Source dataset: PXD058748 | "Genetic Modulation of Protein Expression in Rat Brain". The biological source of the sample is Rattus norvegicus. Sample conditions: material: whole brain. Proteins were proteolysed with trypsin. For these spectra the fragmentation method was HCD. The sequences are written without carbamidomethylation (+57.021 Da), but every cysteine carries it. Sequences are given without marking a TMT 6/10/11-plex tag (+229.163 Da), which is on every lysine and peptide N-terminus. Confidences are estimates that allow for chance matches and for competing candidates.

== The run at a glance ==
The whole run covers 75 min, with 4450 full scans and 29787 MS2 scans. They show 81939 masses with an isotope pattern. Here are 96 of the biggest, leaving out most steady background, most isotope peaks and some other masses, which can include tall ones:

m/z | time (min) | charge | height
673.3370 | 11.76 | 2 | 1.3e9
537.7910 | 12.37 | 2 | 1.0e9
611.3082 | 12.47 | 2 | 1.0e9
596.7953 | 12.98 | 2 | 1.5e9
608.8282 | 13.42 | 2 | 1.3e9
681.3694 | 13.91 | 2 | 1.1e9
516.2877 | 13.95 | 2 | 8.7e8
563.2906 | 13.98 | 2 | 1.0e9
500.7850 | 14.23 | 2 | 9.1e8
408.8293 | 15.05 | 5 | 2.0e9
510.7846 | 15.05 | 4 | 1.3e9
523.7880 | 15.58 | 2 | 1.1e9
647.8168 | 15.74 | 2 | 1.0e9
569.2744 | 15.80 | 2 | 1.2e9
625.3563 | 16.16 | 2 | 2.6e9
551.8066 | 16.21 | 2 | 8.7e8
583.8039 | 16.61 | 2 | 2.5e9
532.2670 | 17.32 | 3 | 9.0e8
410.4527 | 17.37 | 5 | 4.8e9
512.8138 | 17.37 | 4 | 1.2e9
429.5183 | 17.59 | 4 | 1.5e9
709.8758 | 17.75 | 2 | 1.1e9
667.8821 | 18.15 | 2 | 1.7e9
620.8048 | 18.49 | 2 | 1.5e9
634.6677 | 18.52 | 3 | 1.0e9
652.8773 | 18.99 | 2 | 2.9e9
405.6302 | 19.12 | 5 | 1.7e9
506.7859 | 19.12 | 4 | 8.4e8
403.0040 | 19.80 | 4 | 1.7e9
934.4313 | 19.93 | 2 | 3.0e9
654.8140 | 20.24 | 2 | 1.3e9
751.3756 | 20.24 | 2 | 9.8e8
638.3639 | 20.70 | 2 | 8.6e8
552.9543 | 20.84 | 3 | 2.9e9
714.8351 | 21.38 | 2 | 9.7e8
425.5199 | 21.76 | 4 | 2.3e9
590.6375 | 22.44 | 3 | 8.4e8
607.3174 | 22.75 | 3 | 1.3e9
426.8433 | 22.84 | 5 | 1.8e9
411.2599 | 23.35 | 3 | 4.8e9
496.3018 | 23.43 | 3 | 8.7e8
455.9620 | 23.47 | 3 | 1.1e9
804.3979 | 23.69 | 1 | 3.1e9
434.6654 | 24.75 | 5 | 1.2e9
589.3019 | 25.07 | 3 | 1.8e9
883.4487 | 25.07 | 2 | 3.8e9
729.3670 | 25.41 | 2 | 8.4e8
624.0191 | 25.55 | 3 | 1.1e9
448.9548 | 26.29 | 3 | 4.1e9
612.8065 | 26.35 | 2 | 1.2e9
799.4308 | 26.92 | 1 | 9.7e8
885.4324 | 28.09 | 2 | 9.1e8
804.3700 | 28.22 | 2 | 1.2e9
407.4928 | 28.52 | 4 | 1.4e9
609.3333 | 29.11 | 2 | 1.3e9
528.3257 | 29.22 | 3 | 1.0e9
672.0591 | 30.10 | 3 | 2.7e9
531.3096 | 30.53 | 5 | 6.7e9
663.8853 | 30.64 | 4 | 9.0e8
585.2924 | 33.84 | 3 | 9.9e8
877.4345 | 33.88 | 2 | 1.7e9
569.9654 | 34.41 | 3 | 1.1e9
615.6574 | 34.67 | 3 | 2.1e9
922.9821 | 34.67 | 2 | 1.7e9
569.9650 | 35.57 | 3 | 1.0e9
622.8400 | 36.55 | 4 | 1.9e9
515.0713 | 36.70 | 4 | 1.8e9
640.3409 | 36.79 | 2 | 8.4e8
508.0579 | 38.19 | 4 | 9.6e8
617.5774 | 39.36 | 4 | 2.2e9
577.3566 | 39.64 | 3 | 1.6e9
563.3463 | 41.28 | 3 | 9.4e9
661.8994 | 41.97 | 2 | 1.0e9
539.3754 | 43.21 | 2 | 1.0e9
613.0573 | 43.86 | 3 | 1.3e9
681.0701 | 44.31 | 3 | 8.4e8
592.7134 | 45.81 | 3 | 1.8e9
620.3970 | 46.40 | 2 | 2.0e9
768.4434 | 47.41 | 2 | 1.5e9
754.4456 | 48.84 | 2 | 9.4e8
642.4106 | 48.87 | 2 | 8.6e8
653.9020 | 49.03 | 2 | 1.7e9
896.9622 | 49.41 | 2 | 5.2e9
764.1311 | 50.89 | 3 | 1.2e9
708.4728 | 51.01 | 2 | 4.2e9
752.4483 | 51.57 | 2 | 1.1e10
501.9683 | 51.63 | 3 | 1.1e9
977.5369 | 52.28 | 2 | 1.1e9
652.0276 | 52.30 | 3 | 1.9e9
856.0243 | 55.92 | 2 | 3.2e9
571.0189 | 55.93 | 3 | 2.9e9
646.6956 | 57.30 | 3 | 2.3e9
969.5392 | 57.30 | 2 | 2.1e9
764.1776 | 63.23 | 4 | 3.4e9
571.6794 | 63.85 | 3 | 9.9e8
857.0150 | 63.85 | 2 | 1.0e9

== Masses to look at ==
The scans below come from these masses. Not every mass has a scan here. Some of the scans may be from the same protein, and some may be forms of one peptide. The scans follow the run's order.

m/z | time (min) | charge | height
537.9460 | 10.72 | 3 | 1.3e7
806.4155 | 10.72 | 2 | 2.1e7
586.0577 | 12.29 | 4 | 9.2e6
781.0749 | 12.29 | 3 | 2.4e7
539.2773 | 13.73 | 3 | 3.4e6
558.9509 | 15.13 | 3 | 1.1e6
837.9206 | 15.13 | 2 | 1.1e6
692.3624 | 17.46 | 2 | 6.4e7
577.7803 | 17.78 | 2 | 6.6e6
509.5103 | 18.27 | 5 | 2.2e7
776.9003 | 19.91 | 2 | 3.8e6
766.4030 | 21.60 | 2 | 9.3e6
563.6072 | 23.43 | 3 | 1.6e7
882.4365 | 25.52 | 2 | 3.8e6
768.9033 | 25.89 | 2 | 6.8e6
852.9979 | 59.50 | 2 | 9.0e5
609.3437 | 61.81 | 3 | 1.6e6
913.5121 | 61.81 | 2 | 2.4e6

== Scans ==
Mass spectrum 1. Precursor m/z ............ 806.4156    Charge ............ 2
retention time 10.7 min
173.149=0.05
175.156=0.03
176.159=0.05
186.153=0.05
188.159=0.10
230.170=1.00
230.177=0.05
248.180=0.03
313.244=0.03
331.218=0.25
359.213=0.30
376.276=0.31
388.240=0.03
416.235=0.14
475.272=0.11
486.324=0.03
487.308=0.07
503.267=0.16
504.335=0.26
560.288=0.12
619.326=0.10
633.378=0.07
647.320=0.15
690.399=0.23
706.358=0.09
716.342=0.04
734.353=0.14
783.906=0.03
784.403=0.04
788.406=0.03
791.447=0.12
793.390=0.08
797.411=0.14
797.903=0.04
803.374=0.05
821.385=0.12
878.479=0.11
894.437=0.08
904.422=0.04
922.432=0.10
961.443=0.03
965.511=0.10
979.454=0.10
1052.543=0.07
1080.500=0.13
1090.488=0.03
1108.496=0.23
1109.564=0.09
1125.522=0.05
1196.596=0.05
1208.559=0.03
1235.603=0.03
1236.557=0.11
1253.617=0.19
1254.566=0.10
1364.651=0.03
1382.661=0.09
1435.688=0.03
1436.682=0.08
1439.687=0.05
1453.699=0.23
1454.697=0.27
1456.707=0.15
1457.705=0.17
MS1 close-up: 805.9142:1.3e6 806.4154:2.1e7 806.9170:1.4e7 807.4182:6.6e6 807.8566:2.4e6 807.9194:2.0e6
Peak annotations: 230.170 (whole tag), 331.218 (a1), 359.213 (b1), 376.276 (y1), 388.240 (a2), 416.235 (b2), 475.272 (a3), 486.324 (y2-H2O), 487.308 (y2-NH3), 503.267 (b3), 504.335 (y2), 560.288 (b4), 619.326 (a5), 633.378 (y3), 647.320 (b5), 690.399 (y4), 706.358 (a6), 716.342 (b6-H2O), 734.353 (b6), 791.447 (y5), 793.390 (a7), 797.411 (prec-H2O++), 797.903 (prec-NH3++), 803.374 (b7-H2O), 821.385 (b7), 878.479 (y6), 894.437 (a8), 904.422 (b8-H2O), 922.432 (b8), 961.443 (b9-H2O), 965.511 (y7), 979.454 (b9), 1052.543 (y8), 1080.500 (a10), 1090.488 (b10-H2O), 1108.496 (b10), 1109.564 (y9), 1196.596 (y10), 1208.559 (a11), 1235.603 (y11-H2O), 1236.557 (b11), 1253.617 (y11)
Shortlist:
#1 EGSGSSSTGEQK: very high, 99%
Source protein: Stress-70 protein, mitochondrial (Hspa9, P48721)

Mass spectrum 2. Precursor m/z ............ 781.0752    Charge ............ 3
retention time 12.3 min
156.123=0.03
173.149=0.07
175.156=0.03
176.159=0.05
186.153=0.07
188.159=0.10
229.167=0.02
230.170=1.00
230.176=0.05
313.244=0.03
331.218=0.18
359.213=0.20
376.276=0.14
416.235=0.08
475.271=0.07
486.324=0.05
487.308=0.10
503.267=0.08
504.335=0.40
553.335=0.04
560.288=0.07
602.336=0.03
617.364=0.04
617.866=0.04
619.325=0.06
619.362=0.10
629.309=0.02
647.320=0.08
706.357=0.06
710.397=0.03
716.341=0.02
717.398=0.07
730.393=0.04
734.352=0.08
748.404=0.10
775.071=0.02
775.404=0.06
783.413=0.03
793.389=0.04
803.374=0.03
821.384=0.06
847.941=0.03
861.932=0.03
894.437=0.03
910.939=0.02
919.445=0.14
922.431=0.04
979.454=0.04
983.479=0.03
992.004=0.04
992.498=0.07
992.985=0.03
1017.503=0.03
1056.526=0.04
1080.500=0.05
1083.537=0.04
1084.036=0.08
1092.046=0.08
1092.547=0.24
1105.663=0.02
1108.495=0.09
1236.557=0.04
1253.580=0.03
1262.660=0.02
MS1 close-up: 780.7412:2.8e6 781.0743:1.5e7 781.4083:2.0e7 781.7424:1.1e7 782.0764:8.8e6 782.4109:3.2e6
Compared with scan 1, this peptide measures about 729.39 Da heavier. Recurring here: scan 1's b6, b7, b8, b9, b10, b11, y1 and y2.
Peak annotations: 230.170 (whole tag), 331.218 (a1), 359.213 (b1), 376.276 (y1), 416.235 (b2), 475.271 (a3), 486.324 (y2-H2O), 487.308 (y2-NH3), 503.267 (b3), 504.335 (y2), 553.335 (y5++), 560.288 (b4), 602.336 (y3-NH3), 617.364 (y6++), 617.866 (y6++ 13C), 619.325 (a5), 619.362 (y3), 629.309 (b5-H2O), 647.320 (b5), 706.357 (a6), 710.397 (y8++), 716.341 (b6-H2O), 730.393 (y4-H2O), 734.352 (b6), 748.404 (y4), 775.071 (prec-H2O+++), 775.404 (prec-NH3+++), 793.389 (a7), 803.374 (b7-H2O), 821.384 (b7), 861.932 (b13++), 894.437 (a8), 910.939 (b14-NH3++), 919.445 (b14++), 922.431 (b8), 979.454 (b9), 983.479 (b15++), 992.004 (y15++), 992.498 (y15++ 13C), 1080.500 (a10), 1105.663 (y5), 1108.495 (b10), 1236.557 (b11)
Shortlist:
#1 EGSGSSSTGEQKEDQK: very high, 99%
Source protein: Stress-70 protein, mitochondrial (Hspa9, P48721)

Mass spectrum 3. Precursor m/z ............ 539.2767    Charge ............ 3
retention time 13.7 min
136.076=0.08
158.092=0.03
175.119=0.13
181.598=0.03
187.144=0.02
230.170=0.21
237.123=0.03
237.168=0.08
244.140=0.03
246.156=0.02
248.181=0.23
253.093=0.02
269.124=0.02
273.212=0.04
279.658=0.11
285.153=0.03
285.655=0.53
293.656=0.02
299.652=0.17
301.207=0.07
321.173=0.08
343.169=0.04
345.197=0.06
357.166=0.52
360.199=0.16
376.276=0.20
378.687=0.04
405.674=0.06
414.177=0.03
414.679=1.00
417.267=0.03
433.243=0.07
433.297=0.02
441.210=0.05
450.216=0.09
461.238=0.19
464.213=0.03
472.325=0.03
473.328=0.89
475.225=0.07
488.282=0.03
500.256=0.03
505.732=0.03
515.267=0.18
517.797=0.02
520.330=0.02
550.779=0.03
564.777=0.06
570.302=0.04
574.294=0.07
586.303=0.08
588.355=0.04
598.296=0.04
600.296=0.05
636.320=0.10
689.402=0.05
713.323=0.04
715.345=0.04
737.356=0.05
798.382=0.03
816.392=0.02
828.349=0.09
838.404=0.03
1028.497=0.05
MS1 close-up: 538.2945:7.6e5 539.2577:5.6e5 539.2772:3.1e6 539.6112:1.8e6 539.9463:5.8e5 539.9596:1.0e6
Peak annotations: 230.170 (whole tag), 237.168 (y2++), 253.093 (int. HD), 273.212 (a1), 299.652 (b3++), 301.207 (b1), 357.166 (b4++), 376.276 (y1), 405.674 (b5-H2O++), 414.679 (b5++), 433.243 (a2), 461.238 (b2), 464.213 (b6++), 473.328 (y2), 505.732 (b7-H2O++), 570.302 (a3), 588.355 (y3), 598.296 (b3), 689.402 (y4), 713.323 (b4), 828.349 (b5)
Shortlist:
#1 ACHDDVTDPK: very high, 99%
Source protein: Calcium-activated potassium channel subunit alpha-1 (Kcnma1, Q62976)

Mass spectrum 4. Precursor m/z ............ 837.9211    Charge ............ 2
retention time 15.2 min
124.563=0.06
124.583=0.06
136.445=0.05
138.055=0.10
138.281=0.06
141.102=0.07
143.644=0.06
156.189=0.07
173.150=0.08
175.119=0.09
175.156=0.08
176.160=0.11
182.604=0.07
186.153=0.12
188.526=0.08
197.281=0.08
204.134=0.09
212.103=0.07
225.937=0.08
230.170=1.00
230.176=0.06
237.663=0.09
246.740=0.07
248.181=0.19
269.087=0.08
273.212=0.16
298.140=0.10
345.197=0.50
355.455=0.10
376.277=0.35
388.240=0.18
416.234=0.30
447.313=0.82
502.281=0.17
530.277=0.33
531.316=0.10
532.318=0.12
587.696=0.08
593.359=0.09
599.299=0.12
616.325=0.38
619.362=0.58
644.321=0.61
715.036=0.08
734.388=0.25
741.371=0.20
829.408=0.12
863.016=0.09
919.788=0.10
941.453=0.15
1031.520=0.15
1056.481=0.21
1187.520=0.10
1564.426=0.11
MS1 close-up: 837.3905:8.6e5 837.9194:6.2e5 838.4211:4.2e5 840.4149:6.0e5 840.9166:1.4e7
Peak annotations: 212.103 (int. NP), 230.170 (whole tag), 298.140 (int. PAE), 345.197 (b1), 376.277 (y1), 388.240 (a2), 416.234 (b2), 447.313 (y2), 502.281 (a3), 530.277 (b3), 616.325 (a4), 619.362 (y4), 644.321 (b4), 734.388 (y5), 741.371 (b5), 829.408 (prec-NH3++), 941.453 (b7), 1031.520 (y8), 1056.481 (b8)
Shortlist:
#1 DANNPAEDGDAK: very high, 99%
Source protein: Non-histone chromosomal protein HMG-17 (Hmgn2, P18437)

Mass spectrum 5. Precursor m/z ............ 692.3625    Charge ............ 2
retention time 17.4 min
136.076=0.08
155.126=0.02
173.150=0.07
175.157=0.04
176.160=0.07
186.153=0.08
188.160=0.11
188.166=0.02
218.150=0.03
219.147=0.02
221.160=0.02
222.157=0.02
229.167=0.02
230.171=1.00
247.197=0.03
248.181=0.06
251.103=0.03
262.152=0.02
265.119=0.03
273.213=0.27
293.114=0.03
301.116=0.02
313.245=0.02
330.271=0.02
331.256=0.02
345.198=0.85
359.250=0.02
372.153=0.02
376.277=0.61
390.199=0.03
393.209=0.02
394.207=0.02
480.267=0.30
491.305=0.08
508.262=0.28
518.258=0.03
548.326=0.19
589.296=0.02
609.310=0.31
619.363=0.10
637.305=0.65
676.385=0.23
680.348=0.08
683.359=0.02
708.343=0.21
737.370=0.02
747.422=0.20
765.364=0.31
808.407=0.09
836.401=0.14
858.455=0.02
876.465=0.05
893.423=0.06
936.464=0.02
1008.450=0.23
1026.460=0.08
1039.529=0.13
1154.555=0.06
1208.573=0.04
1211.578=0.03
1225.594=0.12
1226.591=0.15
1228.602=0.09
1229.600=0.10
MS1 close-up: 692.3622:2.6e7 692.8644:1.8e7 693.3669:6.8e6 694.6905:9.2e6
Peak annotations: 136.076 (Y immonium), 230.171 (whole tag), 265.119 (int. YE-CO), 293.114 (int. YE), 301.116 (int. GAGD), 345.198 (b1), 359.250 (y1-NH3), 376.277 (y1), 480.267 (a2), 491.305 (y2), 508.262 (b2), 548.326 (y3), 609.310 (a3), 619.363 (y4), 637.305 (b3), 676.385 (y5), 680.348 (a4), 683.359 (prec-H2O++), 708.343 (b4), 737.370 (a5), 747.422 (y6), 765.364 (b5), 808.407 (a6), 836.401 (b6), 858.455 (y7-H2O), 876.465 (y7), 893.423 (b7), 1008.450 (b8), 1039.529 (y8)
Shortlist:
#1 DYEAGAGDK: very high, 99%
Source protein: Cortactin-binding protein 2 (Cttnbp2, Q2IBD4)

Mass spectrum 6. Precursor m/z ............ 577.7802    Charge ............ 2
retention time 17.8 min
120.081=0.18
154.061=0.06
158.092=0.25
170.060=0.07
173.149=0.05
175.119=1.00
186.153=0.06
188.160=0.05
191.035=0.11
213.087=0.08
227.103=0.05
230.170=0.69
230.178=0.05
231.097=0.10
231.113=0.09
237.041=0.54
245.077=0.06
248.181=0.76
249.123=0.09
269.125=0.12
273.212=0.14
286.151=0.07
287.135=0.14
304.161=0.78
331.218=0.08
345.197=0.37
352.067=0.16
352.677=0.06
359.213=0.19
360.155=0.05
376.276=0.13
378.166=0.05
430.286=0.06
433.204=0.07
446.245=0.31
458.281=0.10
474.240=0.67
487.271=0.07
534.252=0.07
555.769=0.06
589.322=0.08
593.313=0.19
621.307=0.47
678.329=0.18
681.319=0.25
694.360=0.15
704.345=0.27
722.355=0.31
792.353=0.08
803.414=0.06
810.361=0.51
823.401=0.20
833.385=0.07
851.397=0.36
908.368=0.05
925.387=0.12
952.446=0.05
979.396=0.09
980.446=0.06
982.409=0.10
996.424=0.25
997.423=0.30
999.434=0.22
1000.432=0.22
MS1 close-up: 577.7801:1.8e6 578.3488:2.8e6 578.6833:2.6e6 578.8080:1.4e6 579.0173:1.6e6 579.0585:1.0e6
Peak annotations: 120.081 (F immonium), 158.092 (y1-NH3), 175.119 (y1), 213.087 (int. TE-H2O), 230.170 (whole tag), 231.097 (int. TE), 231.113 (int. FT-H2O), 249.123 (int. FT), 286.151 (y2-H2O), 287.135 (y2-NH3), 304.161 (y2), 345.197 (b1), 360.155 (int. EFT-H2O), 378.166 (int. EFT), 433.204 (y3), 446.245 (a2), 474.240 (b2), 534.252 (y4), 593.313 (a3), 621.307 (b3), 681.319 (y5), 694.360 (a4), 704.345 (b4-H2O), 722.355 (b4), 792.353 (y6-H2O), 810.361 (y6), 823.401 (a5), 833.385 (b5-H2O), 851.397 (b5), 952.446 (a6), 980.446 (b6)
Shortlist:
#1 DEFTEER: very high, 99%
Source protein: Succinate dehydrogenase [ubiquinone] iron-sulfur subunit, mitochondrial (Sdhb, P21913)

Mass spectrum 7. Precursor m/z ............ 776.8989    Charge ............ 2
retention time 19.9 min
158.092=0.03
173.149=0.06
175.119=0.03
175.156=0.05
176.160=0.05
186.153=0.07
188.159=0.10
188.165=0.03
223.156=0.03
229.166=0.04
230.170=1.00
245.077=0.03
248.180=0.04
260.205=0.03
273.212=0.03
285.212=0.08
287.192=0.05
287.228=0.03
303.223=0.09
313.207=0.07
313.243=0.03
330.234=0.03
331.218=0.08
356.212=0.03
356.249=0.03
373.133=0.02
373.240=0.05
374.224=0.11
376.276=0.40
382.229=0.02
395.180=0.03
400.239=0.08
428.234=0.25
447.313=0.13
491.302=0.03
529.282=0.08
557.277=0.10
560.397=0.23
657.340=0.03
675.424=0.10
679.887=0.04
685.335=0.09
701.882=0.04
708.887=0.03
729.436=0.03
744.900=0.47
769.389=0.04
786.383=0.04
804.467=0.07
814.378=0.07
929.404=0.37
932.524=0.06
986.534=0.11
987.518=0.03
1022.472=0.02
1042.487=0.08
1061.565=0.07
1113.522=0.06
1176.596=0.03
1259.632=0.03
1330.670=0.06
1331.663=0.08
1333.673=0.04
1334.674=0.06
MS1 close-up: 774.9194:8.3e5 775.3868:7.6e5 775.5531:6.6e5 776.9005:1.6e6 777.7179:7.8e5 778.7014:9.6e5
Peak annotations: 230.170 (whole tag), 376.276 (y1), 428.234 (b2-CH4SO), 447.313 (y2), 557.277 (b3-CH4SO), 560.397 (y3), 675.424 (y4), 685.335 (b4-CH4SO), 744.900 (prec-CH4SO++), 804.467 (y5), 814.378 (b5-CH4SO), 929.404 (b6-CH4SO), 932.524 (y6), 1042.487 (b7-CH4SO), 1061.565 (y7), 1113.522 (b8-CH4SO), 1176.596 (y8)
Shortlist:
#1 M[Oxidation]DEQEDLAK: very high, 99%
Source protein: Dishevelled associated activator of morphogenesis 2 (Daam2, A0A0G2K988)

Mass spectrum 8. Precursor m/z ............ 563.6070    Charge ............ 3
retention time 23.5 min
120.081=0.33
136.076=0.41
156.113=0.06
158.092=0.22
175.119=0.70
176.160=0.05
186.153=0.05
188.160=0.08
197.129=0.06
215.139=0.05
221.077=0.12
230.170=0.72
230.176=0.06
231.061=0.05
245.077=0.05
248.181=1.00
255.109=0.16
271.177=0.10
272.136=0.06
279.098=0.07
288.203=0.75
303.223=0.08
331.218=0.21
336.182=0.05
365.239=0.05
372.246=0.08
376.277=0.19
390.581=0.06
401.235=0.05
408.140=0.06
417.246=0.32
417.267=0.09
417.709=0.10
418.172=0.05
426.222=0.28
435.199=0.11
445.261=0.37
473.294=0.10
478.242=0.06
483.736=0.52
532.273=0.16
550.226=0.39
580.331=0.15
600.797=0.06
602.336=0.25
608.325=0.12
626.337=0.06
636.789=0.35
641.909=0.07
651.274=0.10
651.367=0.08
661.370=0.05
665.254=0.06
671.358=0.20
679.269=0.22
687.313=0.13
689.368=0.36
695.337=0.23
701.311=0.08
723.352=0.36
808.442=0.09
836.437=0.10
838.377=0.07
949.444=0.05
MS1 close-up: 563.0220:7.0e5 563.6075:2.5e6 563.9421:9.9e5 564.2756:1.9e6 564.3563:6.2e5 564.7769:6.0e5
Peak annotations: 136.076 (Y immonium), 158.092 (y1-NH3), 175.119 (y1), 230.170 (whole tag), 231.061 (int. DD), 245.077 (int. DE), 271.177 (y2-NH3), 272.136 (int. DR), 279.098 (int. YD), 288.203 (y2), 303.223 (a1), 331.218 (b1), 408.140 (int. YDE), 417.246 (y3), 417.267 (a2), 417.709 (y6-NH3++), 426.222 (y6++), 435.199 (int. DRY), 445.261 (b2), 483.736 (y7++), 532.273 (y4), 550.226 (int. YDDR), 580.331 (a3), 608.325 (b3), 636.789 (b8++), 695.337 (y5), 701.311 (b9++), 723.352 (b4), 838.377 (b5), 949.444 (y7-NH3)
Shortlist:
#1 TNYDDRYDEIR: very high, 99%
Source protein: Large ribosomal subunit protein eL8 (Rpl7a, P62425) (or a close relative)

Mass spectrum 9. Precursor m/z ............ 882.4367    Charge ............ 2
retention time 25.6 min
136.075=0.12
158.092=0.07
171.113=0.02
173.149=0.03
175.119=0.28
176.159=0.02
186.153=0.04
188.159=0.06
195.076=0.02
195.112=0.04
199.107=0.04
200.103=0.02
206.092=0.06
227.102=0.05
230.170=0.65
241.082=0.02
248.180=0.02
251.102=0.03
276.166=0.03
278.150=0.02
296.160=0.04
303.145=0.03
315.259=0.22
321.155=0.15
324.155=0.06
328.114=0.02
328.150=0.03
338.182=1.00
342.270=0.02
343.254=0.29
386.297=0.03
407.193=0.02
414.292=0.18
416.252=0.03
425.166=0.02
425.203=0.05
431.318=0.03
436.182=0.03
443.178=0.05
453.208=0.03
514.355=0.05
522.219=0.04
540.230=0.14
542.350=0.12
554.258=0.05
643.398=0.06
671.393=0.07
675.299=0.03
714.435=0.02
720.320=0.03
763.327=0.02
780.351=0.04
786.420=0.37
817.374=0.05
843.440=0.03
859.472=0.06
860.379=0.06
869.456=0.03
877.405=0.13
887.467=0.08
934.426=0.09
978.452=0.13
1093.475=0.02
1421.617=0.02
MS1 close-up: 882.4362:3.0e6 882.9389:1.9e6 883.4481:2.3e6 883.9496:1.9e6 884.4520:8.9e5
Peak annotations: 136.075 (Y immonium), 158.092 (y1-NH3), 171.113 (int. TP-CO), 175.119 (y1), 195.112 (int. PP), 199.107 (int. TP), 200.103 (int. AQ), 227.102 (int. PE), 230.170 (whole tag), 278.150 (int. TPP-H2O), 296.160 (int. TPP), 315.259 (a1), 321.155 (y2-NH3), 324.155 (int. PPE), 328.150 (int. PET), 338.182 (y2), 343.254 (b1), 386.297 (a2), 414.292 (b2), 425.203 (int. TPPE), 436.182 (y3-NH3), 443.178 (int. EDTP), 453.208 (y3), 514.355 (a3), 540.230 (int. PPETD), 542.350 (b3), 554.258 (y4), 643.398 (a4), 671.393 (b4), 763.327 (y6-NH3), 780.351 (y6), 786.420 (b5), 859.472 (a6), 860.379 (y7-NH3), 869.456 (b6-H2O), 877.405 (y7), 887.467 (b6), 978.452 (y8), 1093.475 (y9), 1421.617 (y12)
Shortlist:
#1 LAQEDTPPETDYR: very high, 99%
Source protein: Ubiquitin carboxyl-terminal hydrolase 25 (Usp25, A0A8I5ZPF8)

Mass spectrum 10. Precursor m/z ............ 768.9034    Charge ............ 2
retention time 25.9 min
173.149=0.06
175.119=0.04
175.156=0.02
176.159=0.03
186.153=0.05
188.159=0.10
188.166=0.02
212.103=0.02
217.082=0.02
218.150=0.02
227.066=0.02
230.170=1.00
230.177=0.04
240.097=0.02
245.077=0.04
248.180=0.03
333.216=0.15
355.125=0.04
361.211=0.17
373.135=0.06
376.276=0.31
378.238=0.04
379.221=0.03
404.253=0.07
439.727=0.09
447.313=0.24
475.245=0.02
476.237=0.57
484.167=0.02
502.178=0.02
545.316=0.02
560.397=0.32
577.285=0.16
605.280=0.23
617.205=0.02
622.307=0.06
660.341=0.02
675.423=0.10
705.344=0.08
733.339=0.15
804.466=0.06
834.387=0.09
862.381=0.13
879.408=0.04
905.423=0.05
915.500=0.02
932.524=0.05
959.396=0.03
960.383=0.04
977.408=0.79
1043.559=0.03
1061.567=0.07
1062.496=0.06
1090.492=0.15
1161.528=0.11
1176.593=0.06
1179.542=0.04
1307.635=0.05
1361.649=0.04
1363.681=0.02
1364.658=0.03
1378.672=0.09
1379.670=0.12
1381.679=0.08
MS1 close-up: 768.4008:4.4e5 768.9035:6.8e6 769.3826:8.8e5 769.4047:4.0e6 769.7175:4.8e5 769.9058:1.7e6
Compared with scan 7, this peptide measures about 15.99 Da lighter. The peaks in common include that scan's y1, y2, y3, y4, y5, y6, y7 and y8.
Peak annotations: 217.082 (int. DE-CO), 227.066 (int. DE-H2O), 230.170 (whole tag), 245.077 (int. DE), 333.216 (a1), 355.125 (int. DEQ-H2O), 361.211 (b1), 373.135 (int. DEQ), 376.276 (y1), 447.313 (y2), 476.237 (b2), 502.178 (int. DEQE), 560.397 (y3), 577.285 (a3), 605.280 (b3), 675.423 (y4), 705.344 (a4), 733.339 (b4), 804.466 (y5), 834.387 (a5), 862.381 (b5), 915.500 (y6-NH3), 932.524 (y6), 959.396 (b6-H2O), 960.383 (b6-NH3), 977.408 (b6), 1043.559 (y7-H2O), 1061.567 (y7), 1062.496 (a7), 1090.492 (b7), 1161.528 (b8), 1176.593 (y8)
Shortlist:
#1 MDEQEDLAK: very high, 99%
Source protein: Dishevelled associated activator of morphogenesis 2 (Daam2, A0A0G2K988)

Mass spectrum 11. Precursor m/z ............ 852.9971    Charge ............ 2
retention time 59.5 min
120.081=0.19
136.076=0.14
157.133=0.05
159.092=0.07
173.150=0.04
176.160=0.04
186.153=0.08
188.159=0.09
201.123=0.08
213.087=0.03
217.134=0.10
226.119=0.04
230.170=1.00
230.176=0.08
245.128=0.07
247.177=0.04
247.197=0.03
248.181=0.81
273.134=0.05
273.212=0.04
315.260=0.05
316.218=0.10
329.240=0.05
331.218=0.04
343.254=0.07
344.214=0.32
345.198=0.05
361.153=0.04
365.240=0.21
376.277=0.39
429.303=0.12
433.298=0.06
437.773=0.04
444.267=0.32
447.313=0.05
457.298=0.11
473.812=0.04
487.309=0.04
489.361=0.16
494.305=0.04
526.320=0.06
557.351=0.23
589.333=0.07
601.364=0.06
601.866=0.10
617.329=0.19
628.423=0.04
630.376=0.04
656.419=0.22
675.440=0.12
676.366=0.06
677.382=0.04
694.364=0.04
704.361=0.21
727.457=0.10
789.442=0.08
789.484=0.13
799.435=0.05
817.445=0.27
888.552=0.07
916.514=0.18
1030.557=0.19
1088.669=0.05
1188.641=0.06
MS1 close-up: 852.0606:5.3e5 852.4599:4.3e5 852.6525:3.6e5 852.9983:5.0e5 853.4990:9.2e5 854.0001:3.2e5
Peak annotations: 159.092 (W immonium), 230.170 (whole tag), 316.218 (a1), 344.214 (b1), 361.153 (int. ICS), 376.277 (y1), 429.303 (a2), 457.298 (b2), 489.361 (y2), 589.333 (a3), 617.329 (b3), 675.440 (y3), 676.366 (a4), 704.361 (b4), 789.484 (y4), 799.435 (b5-H2O), 817.445 (b5), 888.552 (y5), 916.514 (b6), 1030.557 (b7), 1088.669 (y7)
Shortlist:
#1 NICSLVNWLK: very high, 99%
Source protein: Leucine-rich repeat transmembrane neuronal protein 3 (Lrrtm3, D3ZAL8)

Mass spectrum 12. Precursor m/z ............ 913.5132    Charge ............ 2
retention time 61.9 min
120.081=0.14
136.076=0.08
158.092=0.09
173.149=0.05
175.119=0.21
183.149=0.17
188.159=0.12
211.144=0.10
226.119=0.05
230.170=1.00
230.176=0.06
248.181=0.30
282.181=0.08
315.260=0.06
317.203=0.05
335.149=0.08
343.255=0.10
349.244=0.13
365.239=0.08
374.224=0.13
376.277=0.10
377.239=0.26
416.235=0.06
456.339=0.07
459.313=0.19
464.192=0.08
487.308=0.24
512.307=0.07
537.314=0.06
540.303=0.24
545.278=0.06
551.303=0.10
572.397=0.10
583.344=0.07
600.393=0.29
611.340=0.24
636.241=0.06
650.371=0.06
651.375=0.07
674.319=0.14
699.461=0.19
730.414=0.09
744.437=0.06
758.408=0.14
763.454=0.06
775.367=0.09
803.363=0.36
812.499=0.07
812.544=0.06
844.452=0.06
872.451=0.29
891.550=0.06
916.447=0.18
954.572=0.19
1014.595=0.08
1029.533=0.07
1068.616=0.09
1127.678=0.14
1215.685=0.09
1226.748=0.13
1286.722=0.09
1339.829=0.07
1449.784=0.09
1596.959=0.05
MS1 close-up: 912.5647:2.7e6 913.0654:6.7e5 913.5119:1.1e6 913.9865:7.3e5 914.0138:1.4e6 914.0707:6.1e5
Peak annotations: 120.081 (F immonium), 136.076 (Y immonium), 158.092 (y1-NH3), 175.119 (y1), 230.170 (whole tag), 282.181 (int. PLA), 349.244 (a1), 377.239 (b1), 512.307 (a2), 540.303 (b2), 583.344 (a3), 611.340 (b3), 730.414 (a4), 744.437 (y8), 758.408 (b4), 844.452 (a5), 872.451 (b5), 954.572 (y10), 1068.616 (y11), 1215.685 (y12), 1286.722 (y13), 1449.784 (y14)
Shortlist:
#1 FYAFNPLAGGLLTGR: very high, 99%
Source protein: Aldo-keto reductase family 7 member A3 (Akr7a3, P38918)

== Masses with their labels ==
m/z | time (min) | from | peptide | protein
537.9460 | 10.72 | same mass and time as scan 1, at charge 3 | EGSGSSSTGEQK | Hspa9
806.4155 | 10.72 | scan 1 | EGSGSSSTGEQK | Hspa9
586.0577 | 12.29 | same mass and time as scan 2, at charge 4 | EGSGSSSTGEQKEDQK | Hspa9
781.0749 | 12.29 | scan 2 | EGSGSSSTGEQKEDQK | Hspa9
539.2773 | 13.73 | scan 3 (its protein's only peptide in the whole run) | ACHDDVTDPK | Kcnma1 (rests on one peptide)
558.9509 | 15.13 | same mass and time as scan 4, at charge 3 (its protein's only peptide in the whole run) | DANNPAEDGDAK | Hmgn2 (rests on one peptide)
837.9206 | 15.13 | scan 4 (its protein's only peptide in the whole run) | DANNPAEDGDAK | Hmgn2 (rests on one peptide)
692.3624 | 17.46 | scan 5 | DYEAGAGDK | Cttnbp2
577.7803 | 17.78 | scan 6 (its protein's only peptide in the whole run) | DEFTEER | Sdhb (rests on one peptide)
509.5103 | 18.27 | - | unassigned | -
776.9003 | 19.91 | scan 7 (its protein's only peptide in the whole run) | M[Oxidation]DEQEDLAK | Daam2 (rests on one peptide)
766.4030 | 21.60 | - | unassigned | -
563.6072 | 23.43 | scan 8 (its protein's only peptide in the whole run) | TNYDDRYDEIR | Rpl7a (or a close relative) (rests on one peptide)
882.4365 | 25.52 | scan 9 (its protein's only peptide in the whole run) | LAQEDTPPETDYR | Usp25 (rests on one peptide)
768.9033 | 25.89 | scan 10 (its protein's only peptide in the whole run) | MDEQEDLAK | Daam2 (rests on one peptide)
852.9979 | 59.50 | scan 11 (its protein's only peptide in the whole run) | NICSLVNWLK | Lrrtm3 (rests on one peptide)
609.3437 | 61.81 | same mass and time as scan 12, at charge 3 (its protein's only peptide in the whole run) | FYAFNPLAGGLLTGR | Akr7a3 (rests on one peptide)
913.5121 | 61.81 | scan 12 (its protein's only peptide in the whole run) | FYAFNPLAGGLLTGR | Akr7a3 (rests on one peptide)

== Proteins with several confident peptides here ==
- Scans 1 and 2: 2 peptides of Stress-70 protein, mitochondrial (Hspa9, P48721). These scans cover residues 660-675 of its 679 residues.